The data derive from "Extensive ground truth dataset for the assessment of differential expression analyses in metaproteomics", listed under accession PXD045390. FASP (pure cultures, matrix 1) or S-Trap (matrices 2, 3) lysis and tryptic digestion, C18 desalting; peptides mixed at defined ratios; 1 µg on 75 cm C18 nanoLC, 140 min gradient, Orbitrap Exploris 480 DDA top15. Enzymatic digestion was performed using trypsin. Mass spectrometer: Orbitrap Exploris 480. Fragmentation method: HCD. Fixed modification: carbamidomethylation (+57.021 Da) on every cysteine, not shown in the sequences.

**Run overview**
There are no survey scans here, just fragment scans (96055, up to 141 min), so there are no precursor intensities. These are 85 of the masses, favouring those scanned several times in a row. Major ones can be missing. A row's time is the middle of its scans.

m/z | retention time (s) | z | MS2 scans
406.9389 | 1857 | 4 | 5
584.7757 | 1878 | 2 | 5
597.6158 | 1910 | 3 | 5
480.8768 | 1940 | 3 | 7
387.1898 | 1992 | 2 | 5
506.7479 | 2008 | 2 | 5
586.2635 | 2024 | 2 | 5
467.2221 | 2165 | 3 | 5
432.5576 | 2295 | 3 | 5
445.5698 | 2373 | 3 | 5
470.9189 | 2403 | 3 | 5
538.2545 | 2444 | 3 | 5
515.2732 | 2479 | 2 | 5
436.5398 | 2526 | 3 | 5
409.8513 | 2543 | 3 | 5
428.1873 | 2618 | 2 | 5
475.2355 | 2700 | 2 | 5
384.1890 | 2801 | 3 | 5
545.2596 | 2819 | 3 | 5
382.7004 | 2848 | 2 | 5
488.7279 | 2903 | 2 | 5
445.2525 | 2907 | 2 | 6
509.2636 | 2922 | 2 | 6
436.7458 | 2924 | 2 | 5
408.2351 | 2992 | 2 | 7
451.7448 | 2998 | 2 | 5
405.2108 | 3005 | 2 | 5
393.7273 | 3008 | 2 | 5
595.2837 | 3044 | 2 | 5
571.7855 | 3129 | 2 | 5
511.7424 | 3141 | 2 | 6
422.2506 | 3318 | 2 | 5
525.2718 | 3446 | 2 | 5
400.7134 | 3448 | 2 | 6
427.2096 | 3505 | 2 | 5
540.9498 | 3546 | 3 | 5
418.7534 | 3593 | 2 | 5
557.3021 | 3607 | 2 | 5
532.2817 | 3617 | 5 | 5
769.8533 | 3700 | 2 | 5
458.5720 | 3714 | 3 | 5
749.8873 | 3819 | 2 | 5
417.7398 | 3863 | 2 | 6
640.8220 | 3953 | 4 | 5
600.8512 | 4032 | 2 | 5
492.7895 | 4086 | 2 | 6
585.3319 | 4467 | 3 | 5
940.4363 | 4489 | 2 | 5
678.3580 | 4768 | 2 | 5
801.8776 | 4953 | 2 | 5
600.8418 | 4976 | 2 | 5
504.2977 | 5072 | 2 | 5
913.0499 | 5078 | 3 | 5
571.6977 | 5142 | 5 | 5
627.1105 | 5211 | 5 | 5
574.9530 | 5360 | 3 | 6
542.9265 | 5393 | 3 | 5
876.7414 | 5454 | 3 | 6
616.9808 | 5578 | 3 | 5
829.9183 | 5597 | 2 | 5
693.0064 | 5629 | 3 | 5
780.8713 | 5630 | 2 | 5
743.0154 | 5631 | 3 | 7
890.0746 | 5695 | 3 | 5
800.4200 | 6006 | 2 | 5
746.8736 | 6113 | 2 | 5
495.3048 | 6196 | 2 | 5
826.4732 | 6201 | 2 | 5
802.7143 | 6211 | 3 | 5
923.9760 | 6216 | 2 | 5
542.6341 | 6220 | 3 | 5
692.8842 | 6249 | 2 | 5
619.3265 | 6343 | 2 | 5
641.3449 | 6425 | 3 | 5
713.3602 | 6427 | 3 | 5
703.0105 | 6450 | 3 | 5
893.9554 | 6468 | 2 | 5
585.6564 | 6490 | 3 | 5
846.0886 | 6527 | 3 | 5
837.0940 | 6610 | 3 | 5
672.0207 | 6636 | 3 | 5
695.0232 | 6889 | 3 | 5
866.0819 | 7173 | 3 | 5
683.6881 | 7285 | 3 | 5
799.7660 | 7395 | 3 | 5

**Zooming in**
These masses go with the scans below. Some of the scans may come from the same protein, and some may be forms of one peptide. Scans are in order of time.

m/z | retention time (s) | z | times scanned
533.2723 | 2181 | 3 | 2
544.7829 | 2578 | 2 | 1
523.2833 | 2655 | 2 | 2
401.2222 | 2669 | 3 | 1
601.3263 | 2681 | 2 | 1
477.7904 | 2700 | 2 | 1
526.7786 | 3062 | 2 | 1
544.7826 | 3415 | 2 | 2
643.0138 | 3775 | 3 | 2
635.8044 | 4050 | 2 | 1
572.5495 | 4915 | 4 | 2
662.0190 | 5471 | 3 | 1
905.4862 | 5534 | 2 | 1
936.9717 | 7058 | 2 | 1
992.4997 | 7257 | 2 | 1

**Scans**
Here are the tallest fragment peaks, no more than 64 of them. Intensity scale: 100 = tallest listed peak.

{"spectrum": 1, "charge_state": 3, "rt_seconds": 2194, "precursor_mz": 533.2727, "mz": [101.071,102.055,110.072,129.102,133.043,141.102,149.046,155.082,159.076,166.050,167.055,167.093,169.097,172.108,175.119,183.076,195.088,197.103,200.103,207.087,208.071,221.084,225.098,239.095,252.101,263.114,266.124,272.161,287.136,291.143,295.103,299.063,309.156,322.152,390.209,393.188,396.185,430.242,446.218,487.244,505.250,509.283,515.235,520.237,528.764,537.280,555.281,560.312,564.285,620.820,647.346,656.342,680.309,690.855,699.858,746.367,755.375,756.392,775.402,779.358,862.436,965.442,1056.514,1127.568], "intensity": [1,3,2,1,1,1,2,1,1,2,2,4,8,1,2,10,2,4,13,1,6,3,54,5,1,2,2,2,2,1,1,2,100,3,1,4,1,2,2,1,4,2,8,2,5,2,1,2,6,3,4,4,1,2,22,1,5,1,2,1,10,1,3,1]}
Putative peptide: unassigned

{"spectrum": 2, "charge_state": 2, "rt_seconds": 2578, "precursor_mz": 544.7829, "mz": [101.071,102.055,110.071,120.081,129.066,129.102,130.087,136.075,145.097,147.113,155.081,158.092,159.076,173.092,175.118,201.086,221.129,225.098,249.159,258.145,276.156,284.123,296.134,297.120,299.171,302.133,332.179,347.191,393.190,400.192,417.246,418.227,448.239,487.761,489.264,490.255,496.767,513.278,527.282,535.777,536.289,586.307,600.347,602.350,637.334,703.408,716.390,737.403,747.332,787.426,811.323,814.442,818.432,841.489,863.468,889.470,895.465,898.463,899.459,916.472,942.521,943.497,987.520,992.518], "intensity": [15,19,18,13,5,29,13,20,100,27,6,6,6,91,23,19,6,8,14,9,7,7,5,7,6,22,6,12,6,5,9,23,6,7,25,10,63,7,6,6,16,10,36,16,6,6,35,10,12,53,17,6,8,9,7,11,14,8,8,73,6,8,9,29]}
Putative peptide: TAEANLAAAEK
Posterior probability: 0.99
Protein: HlyD family secretion transport protein (RL4224, Q1MBH0, Rhizobium johnstonii)
Annotated peaks:
- 147.113: y(1)
- 276.156: y(2)
- 347.191: y(3)
- 418.227: y(4)
- 489.264: y(5)
- 602.350: y(6)
- 716.390: y(7)
- 787.426: y(8)
- 916.472: y(9)
- 987.520: y(10)
- 173.092: b(2)
- 302.133: b(3)
- 129.102: y(1)-H2O
- 130.087: y(1)-NH3
- 258.145: y(2)-H2O
- 898.463: y(9)-H2O
- 155.081: b(2)-H2O
- 284.123: b(3)-H2O
- 145.097: a(2)
- 535.777: parent-H2O^2+
- 201.086: int AE
- 299.171: int ANL
- 102.055: E immonium
- 899.459: y(9)-H2O M+1
Probable co-eluting peptide: NREIM[+15.9949]GATNPANADEGTIRK/4 at m/z 544.27, with b(3) 400.192, b(4) 513.278, y(6) 703.408, y(7) 818.432, y(8) 889.470

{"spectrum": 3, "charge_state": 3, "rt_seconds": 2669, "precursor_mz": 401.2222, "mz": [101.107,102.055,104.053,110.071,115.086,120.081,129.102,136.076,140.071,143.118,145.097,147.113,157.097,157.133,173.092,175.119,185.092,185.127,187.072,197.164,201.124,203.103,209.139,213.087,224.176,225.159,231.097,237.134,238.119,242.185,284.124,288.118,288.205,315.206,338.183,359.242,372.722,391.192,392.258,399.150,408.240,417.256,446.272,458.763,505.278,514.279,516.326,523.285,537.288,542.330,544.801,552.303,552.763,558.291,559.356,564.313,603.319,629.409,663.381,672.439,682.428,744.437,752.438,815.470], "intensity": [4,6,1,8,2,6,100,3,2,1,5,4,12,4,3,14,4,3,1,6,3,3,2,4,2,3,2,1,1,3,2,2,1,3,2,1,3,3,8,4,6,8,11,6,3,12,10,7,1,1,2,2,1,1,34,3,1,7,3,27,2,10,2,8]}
Putative peptide: GVETADLVNKR
Posterior probability: 0.99
Protein: HlyD family secretion transport protein (RL4224, Q1MBH0, Rhizobium johnstonii)
Annotated peaks:
- 175.119: y(1)
- 417.256: y(3)
- 516.326: y(4)
- 629.409: y(5)
- 315.206: y(5)^2+
- 744.437: y(6)
- 372.722: y(6)^2+
- 815.470: y(7)
- 408.240: y(7)^2+
- 458.763: y(8)^2+
- 523.285: y(9)^2+
- 157.097: b(2)
- 514.279: b(10)^2+
- 564.313: y(10)-NH3^2+
- 129.102: a(2)
- 145.097: int TA-CO
- 173.092: int TA
- 187.072: int AD
- 203.103: int ET-CO
- 213.087: int ET-H2O
- 231.097: int ET
- 288.118: int TAD
- 101.107: K immonium
- 102.055: E immonium

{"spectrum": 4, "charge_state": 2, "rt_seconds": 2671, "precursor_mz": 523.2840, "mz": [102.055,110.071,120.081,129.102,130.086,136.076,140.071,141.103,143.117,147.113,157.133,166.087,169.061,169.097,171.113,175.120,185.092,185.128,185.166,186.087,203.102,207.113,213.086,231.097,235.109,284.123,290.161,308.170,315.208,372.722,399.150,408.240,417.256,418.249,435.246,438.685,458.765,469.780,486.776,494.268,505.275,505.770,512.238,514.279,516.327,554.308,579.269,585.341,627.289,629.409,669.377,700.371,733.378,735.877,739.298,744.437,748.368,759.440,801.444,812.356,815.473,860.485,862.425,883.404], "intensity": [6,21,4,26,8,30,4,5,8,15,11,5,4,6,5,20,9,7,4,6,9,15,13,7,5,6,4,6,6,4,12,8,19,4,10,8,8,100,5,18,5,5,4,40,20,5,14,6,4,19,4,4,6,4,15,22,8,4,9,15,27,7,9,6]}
Against scan 3, this peptide measures about 156.09 Da lighter. The peaks in common include scan 3's y(4), y(5), y(5)^2+, y(6), y(6)^2+, y(7), y(7)^2+ and y(8)^2+.
Putative peptide: ETADLVNKR
Posterior probability: 0.99
Protein: HlyD family secretion transport protein (RL4224, Q1MBH0, Rhizobium johnstonii)
Annotated peaks:
- 175.120: y(1)
- 417.256: y(3)
- 516.327: y(4)
- 629.409: y(5)
- 315.208: y(5)^2+
- 744.437: y(6)
- 372.722: y(6)^2+
- 815.473: y(7)
- 408.240: y(7)^2+
- 458.765: y(8)^2+
- 231.097: b(2)
- 213.086: b(2)-H2O
- 284.123: b(3)-H2O
- 399.150: b(4)-H2O
- 512.238: b(5)-H2O
- 102.055: a(1)
- 203.102: a(2)
- 514.279: parent-H2O^2+

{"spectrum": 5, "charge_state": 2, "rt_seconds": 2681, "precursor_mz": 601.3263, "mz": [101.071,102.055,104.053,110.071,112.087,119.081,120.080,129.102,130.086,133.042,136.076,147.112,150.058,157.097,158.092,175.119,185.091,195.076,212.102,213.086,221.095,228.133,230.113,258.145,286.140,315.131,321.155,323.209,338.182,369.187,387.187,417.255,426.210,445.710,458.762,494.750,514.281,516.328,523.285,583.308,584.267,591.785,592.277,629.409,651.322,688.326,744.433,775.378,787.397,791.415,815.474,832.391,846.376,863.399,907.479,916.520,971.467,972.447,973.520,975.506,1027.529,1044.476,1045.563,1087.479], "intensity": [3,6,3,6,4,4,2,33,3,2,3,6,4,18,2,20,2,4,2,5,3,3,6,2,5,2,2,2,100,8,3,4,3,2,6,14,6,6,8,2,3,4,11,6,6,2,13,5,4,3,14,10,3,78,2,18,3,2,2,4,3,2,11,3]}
Same neutral mass as scan 3, in a different charge state and at about the same time. Recurring here: that scan's y(1), y(3), y(4), y(5), y(6), y(7), y(8)^2+ and y(9)^2+.
Putative peptide: GVETADLVNKR
Posterior probability: 0.90
Protein: HlyD family secretion transport protein (RL4224, Q1MBH0, Rhizobium johnstonii)
Annotated peaks:
- 175.119: y(1)
- 417.255: y(3)
- 516.328: y(4)
- 629.409: y(5)
- 744.433: y(6)
- 815.474: y(7)
- 916.520: y(8)
- 458.762: y(8)^2+
- 1045.563: y(9)
- 523.285: y(9)^2+
- 157.097: b(2)
- 286.140: b(3)
- 387.187: b(4)
- 158.092: y(1)-NH3
- 129.102: a(2)
- 258.145: a(3)
- 102.055: E immonium
- 112.087: R-NH3 immonium

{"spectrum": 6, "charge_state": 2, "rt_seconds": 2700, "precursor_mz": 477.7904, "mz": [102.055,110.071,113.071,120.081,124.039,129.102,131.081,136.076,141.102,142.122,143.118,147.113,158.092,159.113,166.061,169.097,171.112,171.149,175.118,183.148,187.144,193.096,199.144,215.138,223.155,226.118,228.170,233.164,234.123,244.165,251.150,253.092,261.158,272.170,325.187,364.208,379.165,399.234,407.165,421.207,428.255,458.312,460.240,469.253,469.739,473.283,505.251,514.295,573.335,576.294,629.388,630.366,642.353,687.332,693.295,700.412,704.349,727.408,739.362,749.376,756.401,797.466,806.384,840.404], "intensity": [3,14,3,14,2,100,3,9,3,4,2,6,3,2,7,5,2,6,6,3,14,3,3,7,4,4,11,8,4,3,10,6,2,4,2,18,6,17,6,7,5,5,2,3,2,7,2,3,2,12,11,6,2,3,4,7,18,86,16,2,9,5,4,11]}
Putative peptide: VKPGDVLAR
Posterior probability: 0.99
Protein: HlyD family secretion transport protein (RL4224, Q1MBH0, Rhizobium johnstonii)
Annotated peaks:
- 175.118: y(1)
- 458.312: y(4)
- 573.335: y(5)
- 727.408: y(7)
- 364.208: y(7)^2+
- 428.255: y(8)^2+
- 228.170: b(2)
- 158.092: y(1)-NH3

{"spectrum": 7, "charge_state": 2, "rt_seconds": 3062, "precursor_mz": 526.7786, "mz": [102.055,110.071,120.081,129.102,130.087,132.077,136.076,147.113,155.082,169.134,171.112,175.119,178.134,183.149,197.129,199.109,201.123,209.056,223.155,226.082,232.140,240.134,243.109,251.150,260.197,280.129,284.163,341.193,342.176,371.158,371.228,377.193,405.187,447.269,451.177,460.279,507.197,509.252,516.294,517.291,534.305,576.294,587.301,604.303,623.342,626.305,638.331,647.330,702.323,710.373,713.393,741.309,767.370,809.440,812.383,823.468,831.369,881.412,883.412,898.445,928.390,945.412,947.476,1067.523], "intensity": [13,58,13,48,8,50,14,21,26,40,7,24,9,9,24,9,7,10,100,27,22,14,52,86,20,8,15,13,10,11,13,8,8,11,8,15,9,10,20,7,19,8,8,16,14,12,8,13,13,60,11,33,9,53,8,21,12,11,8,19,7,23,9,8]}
Putative peptide: NQVSYAELK picked at isotope +1
Posterior probability: 0.99
Protein: HlyD family secretion transport protein (RL4224, Q1MBH0, Rhizobium johnstonii)
Annotated peaks:
- 147.113: y(1)
- 260.197: y(2)
- 460.279: y(4)
- 623.342: y(5)
- 710.373: y(6)
- 809.440: y(7)
- 243.109: b(2)
- 342.176: b(3)
- 129.102: y(1)-H2O
- 130.087: y(1)-NH3
- 371.228: y(3)-H2O
- 226.082: b(2)-NH3
- 102.055: E immonium
- 136.076: Y immonium

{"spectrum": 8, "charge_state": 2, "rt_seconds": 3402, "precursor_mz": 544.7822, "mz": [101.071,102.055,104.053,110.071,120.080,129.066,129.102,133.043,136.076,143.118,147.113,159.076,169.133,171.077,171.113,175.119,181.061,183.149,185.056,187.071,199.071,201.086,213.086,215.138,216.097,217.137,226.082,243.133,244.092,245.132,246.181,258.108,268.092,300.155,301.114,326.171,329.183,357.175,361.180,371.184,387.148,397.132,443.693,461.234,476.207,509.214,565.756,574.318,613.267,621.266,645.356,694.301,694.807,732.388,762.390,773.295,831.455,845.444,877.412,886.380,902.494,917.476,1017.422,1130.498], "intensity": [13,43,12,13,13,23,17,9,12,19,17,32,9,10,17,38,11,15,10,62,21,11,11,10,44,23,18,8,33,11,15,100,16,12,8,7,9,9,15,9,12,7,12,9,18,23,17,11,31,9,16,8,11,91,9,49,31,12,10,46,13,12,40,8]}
Putative peptide: DAAVSALDQAK
Posterior probability: 0.99
Protein: HlyD family secretion transport protein (RL4224, Q1MBH0, Rhizobium johnstonii)
Annotated peaks:
- 147.113: y(1)
- 461.234: y(4)
- 574.318: y(5)
- 645.356: y(6)
- 732.388: y(7)
- 831.455: y(8)
- 902.494: y(9)
- 187.071: b(2)
- 258.108: b(3)
- 357.175: b(4)
- 129.102: y(1)-H2O
- 329.183: y(3)-NH3
- 159.076: a(2)
- 300.155: int ALD
- 101.071: Q immonium
Probable co-eluting peptide: NEGAEIMLCHDADR/3 at m/z 544.24, with y(1) 175.119, b(2) 244.092, b(3) 301.114, y(3) 361.180, y(4) 476.207, y(5) 613.267, y(6) 773.295, y(7) 886.380, y(8) 1017.422

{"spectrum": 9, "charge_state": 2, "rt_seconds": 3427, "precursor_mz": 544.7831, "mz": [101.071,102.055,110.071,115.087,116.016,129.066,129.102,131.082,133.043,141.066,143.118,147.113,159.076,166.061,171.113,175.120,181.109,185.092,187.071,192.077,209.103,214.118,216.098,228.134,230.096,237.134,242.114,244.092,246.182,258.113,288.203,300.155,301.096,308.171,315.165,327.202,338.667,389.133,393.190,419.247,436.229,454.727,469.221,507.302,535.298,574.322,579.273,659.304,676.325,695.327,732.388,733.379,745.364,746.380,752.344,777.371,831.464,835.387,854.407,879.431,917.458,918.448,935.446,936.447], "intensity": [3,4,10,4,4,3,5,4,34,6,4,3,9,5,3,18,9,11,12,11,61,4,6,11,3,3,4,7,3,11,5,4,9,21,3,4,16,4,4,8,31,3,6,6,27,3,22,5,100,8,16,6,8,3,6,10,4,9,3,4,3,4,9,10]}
Putative peptide: GLELPCPFR
Posterior probability: 0.80
Alternative assignments: something unlisted 0.20
Annotated peaks:
- 175.120: y(1)
- 419.247: y(3)
- 579.273: y(4)
- 676.325: y(5)
- 338.667: y(5)^2+
- 918.448: y(7)
- 171.113: b(2)
- 300.155: b(3)
- 659.304: y(5)-NH3
- 143.118: a(2)
- 102.055: E immonium
- 133.043: C(cam) immonium

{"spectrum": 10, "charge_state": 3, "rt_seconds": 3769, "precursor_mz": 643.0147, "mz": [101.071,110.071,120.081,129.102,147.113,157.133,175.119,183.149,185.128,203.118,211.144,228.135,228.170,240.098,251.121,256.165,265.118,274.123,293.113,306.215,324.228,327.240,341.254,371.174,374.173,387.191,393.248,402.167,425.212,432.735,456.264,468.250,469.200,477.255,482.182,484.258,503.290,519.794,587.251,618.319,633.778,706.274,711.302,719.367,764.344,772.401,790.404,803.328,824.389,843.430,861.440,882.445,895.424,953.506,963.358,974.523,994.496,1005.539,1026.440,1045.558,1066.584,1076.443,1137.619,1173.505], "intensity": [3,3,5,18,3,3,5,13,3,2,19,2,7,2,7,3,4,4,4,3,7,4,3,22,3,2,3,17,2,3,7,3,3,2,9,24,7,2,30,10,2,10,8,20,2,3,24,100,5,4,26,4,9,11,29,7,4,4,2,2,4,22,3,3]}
Putative peptide: VKVPDQQSALAATDQTVR
Posterior probability: 0.99
Protein: HlyD family secretion transport protein (RL4224, Q1MBH0, Rhizobium johnstonii)
Annotated peaks:
- 175.119: y(1)
- 503.290: y(4)
- 618.319: y(5)
- 719.367: y(6)
- 790.404: y(7)
- 861.440: y(8)
- 974.523: y(9)
- 1045.558: y(10)
- 228.170: b(2)
- 327.240: b(3)
- 953.506: b(9)
- 477.255: b(9)^2+
- 1066.584: b(10)
- 1137.619: b(11)
- 772.401: y(7)-H2O
- 387.191: y(7)-NH3^2+
- 843.430: y(8)-H2O
- 211.144: b(2)-NH3
- 432.735: b(8)-H2O^2+
- 468.250: b(9)-H2O^2+
- 256.165: int ALA
- 469.200: int PDQQ
- 101.071: Q immonium
Probable co-eluting peptide: LPLCPPCGGCR/2 at m/z 643.79, with b(3) 324.228, b(4) 484.258, y(6) 706.274, y(7) 803.328, y(8) 963.358, y(9) 1076.443

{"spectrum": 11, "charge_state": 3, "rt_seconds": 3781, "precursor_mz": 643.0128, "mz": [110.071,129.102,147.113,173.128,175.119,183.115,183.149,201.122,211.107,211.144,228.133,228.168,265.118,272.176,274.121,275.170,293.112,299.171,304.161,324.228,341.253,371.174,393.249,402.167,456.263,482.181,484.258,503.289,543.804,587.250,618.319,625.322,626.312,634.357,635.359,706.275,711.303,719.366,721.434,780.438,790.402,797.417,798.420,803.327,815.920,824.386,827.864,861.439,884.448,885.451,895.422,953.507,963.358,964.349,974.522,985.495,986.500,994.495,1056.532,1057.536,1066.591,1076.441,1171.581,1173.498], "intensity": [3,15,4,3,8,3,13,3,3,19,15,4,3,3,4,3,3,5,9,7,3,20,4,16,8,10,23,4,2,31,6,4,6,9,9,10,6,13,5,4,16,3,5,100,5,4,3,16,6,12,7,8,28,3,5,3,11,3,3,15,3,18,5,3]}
The same precursor as scan 10 and at about the same time. The peaks in common include that scan's b(10), y(1), y(4), y(5), y(6), y(7), y(8) and y(9).
Putative peptide: VKVPDQQSALAATDQTVR
Posterior probability: 0.90
Protein: HlyD family secretion transport protein (RL4224, Q1MBH0, Rhizobium johnstonii)
Annotated peaks:
- 175.119: y(1)
- 503.289: y(4)
- 618.319: y(5)
- 719.366: y(6)
- 790.402: y(7)
- 861.439: y(8)
- 974.522: y(9)
- 228.168: b(2)
- 953.507: b(9)
- 1066.591: b(10)
- 211.144: b(2)-NH3
Probable co-eluting peptide: LPLCPPCGGCR/2 at m/z 643.79, with b(3) 324.228, b(4) 484.258, y(6) 706.275, y(7) 803.327, y(8) 963.358, y(9) 1076.441, y(10) 1173.498

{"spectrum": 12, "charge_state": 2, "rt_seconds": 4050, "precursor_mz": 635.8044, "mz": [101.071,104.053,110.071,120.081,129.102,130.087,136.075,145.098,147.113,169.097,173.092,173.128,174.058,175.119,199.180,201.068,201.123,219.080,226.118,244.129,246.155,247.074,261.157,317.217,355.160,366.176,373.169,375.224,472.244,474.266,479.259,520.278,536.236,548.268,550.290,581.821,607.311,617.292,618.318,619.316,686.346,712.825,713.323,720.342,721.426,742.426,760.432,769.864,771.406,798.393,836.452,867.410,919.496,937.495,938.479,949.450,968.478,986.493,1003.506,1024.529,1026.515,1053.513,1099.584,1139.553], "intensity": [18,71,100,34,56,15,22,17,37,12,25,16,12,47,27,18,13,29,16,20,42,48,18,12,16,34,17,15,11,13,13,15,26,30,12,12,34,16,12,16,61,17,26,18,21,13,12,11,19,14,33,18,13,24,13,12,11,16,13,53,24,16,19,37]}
Putative peptide: MDSTDYQLAVK
Posterior probability: 0.99
Protein: HlyD family secretion transport protein (RL4224, Q1MBH0, Rhizobium johnstonii)
Annotated peaks:
- 147.113: y(1)
- 317.217: y(3)
- 721.426: y(6)
- 836.452: y(7)
- 937.495: y(8)
- 1024.529: y(9)
- 1139.553: y(10)
- 247.074: b(2)
- 129.102: y(1)-H2O
- 130.087: y(1)-NH3
- 919.496: y(8)-H2O
- 219.080: a(2)
- 101.071: Q immonium
- 104.053: M immonium
- 136.075: Y immonium

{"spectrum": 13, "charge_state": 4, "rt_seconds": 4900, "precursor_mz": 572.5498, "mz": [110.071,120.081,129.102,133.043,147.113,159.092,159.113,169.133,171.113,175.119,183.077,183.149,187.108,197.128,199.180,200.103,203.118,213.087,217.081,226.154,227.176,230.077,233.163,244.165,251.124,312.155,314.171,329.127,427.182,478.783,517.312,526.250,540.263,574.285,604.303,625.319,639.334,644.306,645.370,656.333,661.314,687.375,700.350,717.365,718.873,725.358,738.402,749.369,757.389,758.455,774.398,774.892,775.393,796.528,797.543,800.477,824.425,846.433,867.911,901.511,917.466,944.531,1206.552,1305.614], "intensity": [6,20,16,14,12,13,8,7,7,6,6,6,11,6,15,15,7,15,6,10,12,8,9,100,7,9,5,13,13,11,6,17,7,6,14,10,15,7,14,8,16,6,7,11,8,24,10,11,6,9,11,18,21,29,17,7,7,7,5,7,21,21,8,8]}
Putative peptide: no confident match

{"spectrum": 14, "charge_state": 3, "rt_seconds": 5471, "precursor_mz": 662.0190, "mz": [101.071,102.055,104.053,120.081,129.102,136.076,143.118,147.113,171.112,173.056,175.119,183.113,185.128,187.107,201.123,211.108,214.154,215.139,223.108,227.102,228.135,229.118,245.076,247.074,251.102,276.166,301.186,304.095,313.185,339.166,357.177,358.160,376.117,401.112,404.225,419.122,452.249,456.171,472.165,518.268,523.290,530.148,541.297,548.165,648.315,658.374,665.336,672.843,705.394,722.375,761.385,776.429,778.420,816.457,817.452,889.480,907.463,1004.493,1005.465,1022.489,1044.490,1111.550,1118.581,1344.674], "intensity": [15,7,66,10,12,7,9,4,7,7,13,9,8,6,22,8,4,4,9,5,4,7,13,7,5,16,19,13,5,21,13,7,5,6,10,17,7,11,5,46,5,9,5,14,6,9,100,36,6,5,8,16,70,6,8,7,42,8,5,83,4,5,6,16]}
Putative peptide: EVQIAVPENDIAEFKPGK
Posterior probability: 0.99
Protein: HlyD family secretion transport protein (RL4224, Q1MBH0, Rhizobium johnstonii)
Annotated peaks:
- 147.113: y(1)
- 301.186: y(3)
- 705.394: y(6)
- 776.429: y(7)
- 1118.581: y(10)
- 1344.674: y(12)
- 672.843: y(12)^2+
- 722.375: y(13)^2+
- 229.118: b(2)
- 357.177: b(3)
- 541.297: b(5)
- 129.102: y(1)-H2O
- 187.107: y(2)-NH3
- 211.108: b(2)-H2O
- 339.166: b(3)-H2O
- 452.249: b(4)-H2O
- 523.290: b(5)-H2O
- 102.055: a(1)
- 201.123: a(2)
- 313.185: int QIA
- 456.171: int PEND
- 101.071: Q immonium
- 120.081: F immonium

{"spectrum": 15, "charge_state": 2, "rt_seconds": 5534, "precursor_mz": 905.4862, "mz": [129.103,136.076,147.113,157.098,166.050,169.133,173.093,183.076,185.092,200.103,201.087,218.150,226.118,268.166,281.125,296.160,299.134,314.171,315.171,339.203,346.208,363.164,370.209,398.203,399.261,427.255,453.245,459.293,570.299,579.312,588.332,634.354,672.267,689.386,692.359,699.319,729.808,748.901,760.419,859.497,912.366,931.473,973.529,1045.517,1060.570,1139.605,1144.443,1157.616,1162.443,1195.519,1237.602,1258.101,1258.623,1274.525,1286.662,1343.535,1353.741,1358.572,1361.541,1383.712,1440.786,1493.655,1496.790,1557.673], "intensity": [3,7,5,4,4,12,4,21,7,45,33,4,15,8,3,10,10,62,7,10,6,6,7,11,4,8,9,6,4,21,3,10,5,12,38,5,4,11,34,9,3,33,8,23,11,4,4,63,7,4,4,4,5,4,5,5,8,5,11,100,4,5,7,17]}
Putative peptide: EAILPQLNPTEQETVK
Posterior probability: 0.90
Protein: Solute-binding component of ABC transporter (RL0082, Q1MN82, Rhizobium johnstonii)
Annotated peaks:
- 147.113: y(1)
- 931.473: y(8)
- 1045.517: y(9)
- 1286.662: y(11)
- 1383.712: y(12)
- 692.359: y(12)^2+
- 1496.790: y(13)
- 748.901: y(13)^2+
- 201.087: b(2)
- 314.171: b(3)
- 427.255: b(4)
- 129.103: y(1)-H2O
- 183.076: b(2)-H2O
- 296.160: b(3)-H2O
- 634.354: b(6)-H2O
- 1060.570: b(10)-NH3
- 173.093: a(2)
- 399.261: a(4)
- 226.118: int PQ
- 339.203: int LPQ
- 453.245: int PQLN
Probable co-eluting peptide: AQYTM[+15.9949]TFDHYSPVPSNVATEIQAK/3 at m/z 905.43, with b(2) 200.103, y(2) 218.150, y(3) 346.208, b(3) 363.164, y(4) 459.293, y(5) 588.332, y(6) 689.386, y(7) 760.419, y(9) 973.529, y(11) 1157.616, y(13) 1353.741, b(11) 1361.541, b(13) 1557.673

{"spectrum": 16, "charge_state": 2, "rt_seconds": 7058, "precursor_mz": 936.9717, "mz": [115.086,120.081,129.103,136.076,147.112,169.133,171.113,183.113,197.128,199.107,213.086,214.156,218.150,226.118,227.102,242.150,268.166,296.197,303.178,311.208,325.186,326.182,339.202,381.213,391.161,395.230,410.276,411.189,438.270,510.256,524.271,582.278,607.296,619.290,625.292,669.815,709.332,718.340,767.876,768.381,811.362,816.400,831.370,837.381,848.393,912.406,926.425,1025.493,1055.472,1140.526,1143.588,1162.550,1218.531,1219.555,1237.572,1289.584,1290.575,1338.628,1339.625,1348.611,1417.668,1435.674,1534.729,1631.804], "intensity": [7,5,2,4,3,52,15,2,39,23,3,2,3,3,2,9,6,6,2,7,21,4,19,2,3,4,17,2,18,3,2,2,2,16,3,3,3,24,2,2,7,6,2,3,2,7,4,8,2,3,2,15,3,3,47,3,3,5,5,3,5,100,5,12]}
Putative peptide: AGIPVPTPDLTWDEYAK
Posterior probability: 0.99
Protein: Solute-binding component of ABC transporter (RL0082, Q1MN82, Rhizobium johnstonii)
Annotated peaks:
- 147.112: y(1)
- 218.150: y(2)
- 381.213: y(3)
- 510.256: y(4)
- 811.362: y(6)
- 912.406: y(7)
- 1025.493: y(8)
- 1140.526: y(9)
- 1237.572: y(10)
- 619.290: y(10)^2+
- 1338.628: y(11)
- 669.815: y(11)^2+
- 1435.674: y(12)
- 718.340: y(12)^2+
- 1534.729: y(13)
- 767.876: y(13)^2+
- 1631.804: y(14)
- 816.400: y(14)^2+
- 242.150: b(3)
- 339.202: b(4)
- 438.270: b(5)
- 129.103: y(1)-H2O
- 1219.555: y(10)-H2O
- 1417.668: y(12)-H2O
- 709.332: y(12)-H2O^2+
- 214.156: a(3)
- 311.208: a(4)
- 410.276: a(5)
- 169.133: int PV-CO
- 171.113: int GI
- 197.128: int PV
- 199.107: int PT
- 213.086: int PD
- 268.166: int GIP
- 395.230: int PVPT
- 411.189: int PTPD
- 524.271: int PTPDL
- 136.076: Y immonium
- 768.381: y(13)^2+ M+1
- 1339.625: y(11) M+1
Probable co-eluting peptide: TNNLQYNPVVFENLPEVNAAYDAGR/3 at m/z 936.79, with y(3) 303.178, y(8) 837.381, b(7) 848.393, y(11) 1162.550

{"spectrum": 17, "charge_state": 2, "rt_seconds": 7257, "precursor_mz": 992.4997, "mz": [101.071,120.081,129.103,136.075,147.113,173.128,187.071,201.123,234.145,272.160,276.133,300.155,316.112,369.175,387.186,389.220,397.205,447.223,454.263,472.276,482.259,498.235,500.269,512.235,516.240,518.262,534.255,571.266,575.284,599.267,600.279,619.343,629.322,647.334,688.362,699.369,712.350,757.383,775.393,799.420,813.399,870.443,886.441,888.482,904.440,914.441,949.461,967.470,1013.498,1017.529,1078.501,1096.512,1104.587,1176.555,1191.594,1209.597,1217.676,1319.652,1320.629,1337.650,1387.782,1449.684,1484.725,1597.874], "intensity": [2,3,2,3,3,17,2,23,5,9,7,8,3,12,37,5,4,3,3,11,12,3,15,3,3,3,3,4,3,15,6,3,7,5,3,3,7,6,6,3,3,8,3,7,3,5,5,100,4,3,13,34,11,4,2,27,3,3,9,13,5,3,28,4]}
Putative peptide: SIADIFQLEPGTISDYSK
Posterior probability: 0.99
Protein: Solute-binding component of ABC transporter (RL0082, Q1MN82, Rhizobium johnstonii)
Annotated peaks:
- 147.113: y(1)
- 234.145: y(2)
- 397.205: y(3)
- 512.235: y(4)
- 599.267: y(5)
- 712.350: y(6)
- 813.399: y(7)
- 967.470: y(9)
- 1096.512: y(10)
- 1209.597: y(11)
- 1337.650: y(12)
- 1484.725: y(13)
- 799.420: y(14)^2+
- 201.123: b(2)
- 272.160: b(3)
- 387.186: b(4)
- 500.269: b(5)
- 647.334: b(6)
- 775.393: b(7)
- 888.482: b(8)
- 1017.529: b(9)
- 129.103: y(1)-H2O
- 949.461: y(9)-H2O
- 1078.501: y(10)-H2O
- 1191.594: y(11)-H2O
- 1319.652: y(12)-H2O
- 1320.629: y(12)-NH3
- 369.175: b(4)-H2O
- 482.259: b(5)-H2O
- 629.322: b(6)-H2O
- 757.383: b(7)-H2O
- 173.128: a(2)
- 472.276: a(5)
- 619.343: a(6)
- 276.133: int FQ
- 300.155: int IAD
- 389.220: int IFQ
- 447.223: int ADIF
- 518.262: int FQLE
- 101.071: Q immonium
- 120.081: F immonium
- 136.075: Y immonium
Probable co-eluting peptide: GETQAIVVATLGTGEDEQYVDSLTGMYK/3 at m/z 992.48, with b(2) 187.071, y(4) 498.235, b(7) 699.369, y(9) 1013.498, y(10) 1176.555

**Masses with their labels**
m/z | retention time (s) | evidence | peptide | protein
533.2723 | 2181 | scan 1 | unlabelled | -
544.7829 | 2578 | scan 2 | TAEANLAAAEK | HlyD family secretion transport protein (Q1MBH0)
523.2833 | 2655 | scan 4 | ETADLVNKR | HlyD family secretion transport protein (Q1MBH0)
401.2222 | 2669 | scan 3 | GVETADLVNKR | HlyD family secretion transport protein (Q1MBH0)
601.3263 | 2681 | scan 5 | GVETADLVNKR | HlyD family secretion transport protein (Q1MBH0)
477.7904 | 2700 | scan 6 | VKPGDVLAR | HlyD family secretion transport protein (Q1MBH0)
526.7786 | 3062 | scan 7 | NQVSYAELK picked at isotope +1 | HlyD family secretion transport protein (Q1MBH0)
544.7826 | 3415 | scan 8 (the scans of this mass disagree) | DAAVSALDQAK | HlyD family secretion transport protein (Q1MBH0)
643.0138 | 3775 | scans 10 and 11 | VKVPDQQSALAATDQTVR | HlyD family secretion transport protein (Q1MBH0)
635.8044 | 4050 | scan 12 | MDSTDYQLAVK | HlyD family secretion transport protein (Q1MBH0)
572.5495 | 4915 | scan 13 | unlabelled | -
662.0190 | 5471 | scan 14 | EVQIAVPENDIAEFKPGK | HlyD family secretion transport protein (Q1MBH0)
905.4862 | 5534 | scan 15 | EAILPQLNPTEQETVK | Solute-binding component of ABC transporter (Q1MN82)
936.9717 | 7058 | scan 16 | AGIPVPTPDLTWDEYAK | Solute-binding component of ABC transporter (Q1MN82)
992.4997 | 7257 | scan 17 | SIADIFQLEPGTISDYSK | Solute-binding component of ABC transporter (Q1MN82)

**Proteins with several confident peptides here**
- Scans 2, 3, 4, 5, 6, 7, 8, 10, 11, 12 and 14: 9 peptides of HlyD family secretion transport protein (RL4224, Q1MBH0, Rhizobium johnstonii). These scans cover residues 91-132, 162-181, 215-232 and 362-379 of its 379 residues.
- Scans 15, 16 and 17: 3 peptides of Solute-binding component of ABC transporter (RL0082, Q1MN82, Rhizobium johnstonii). These scans cover residues 88-105, 161-177 and 354-369 of its 428 residues.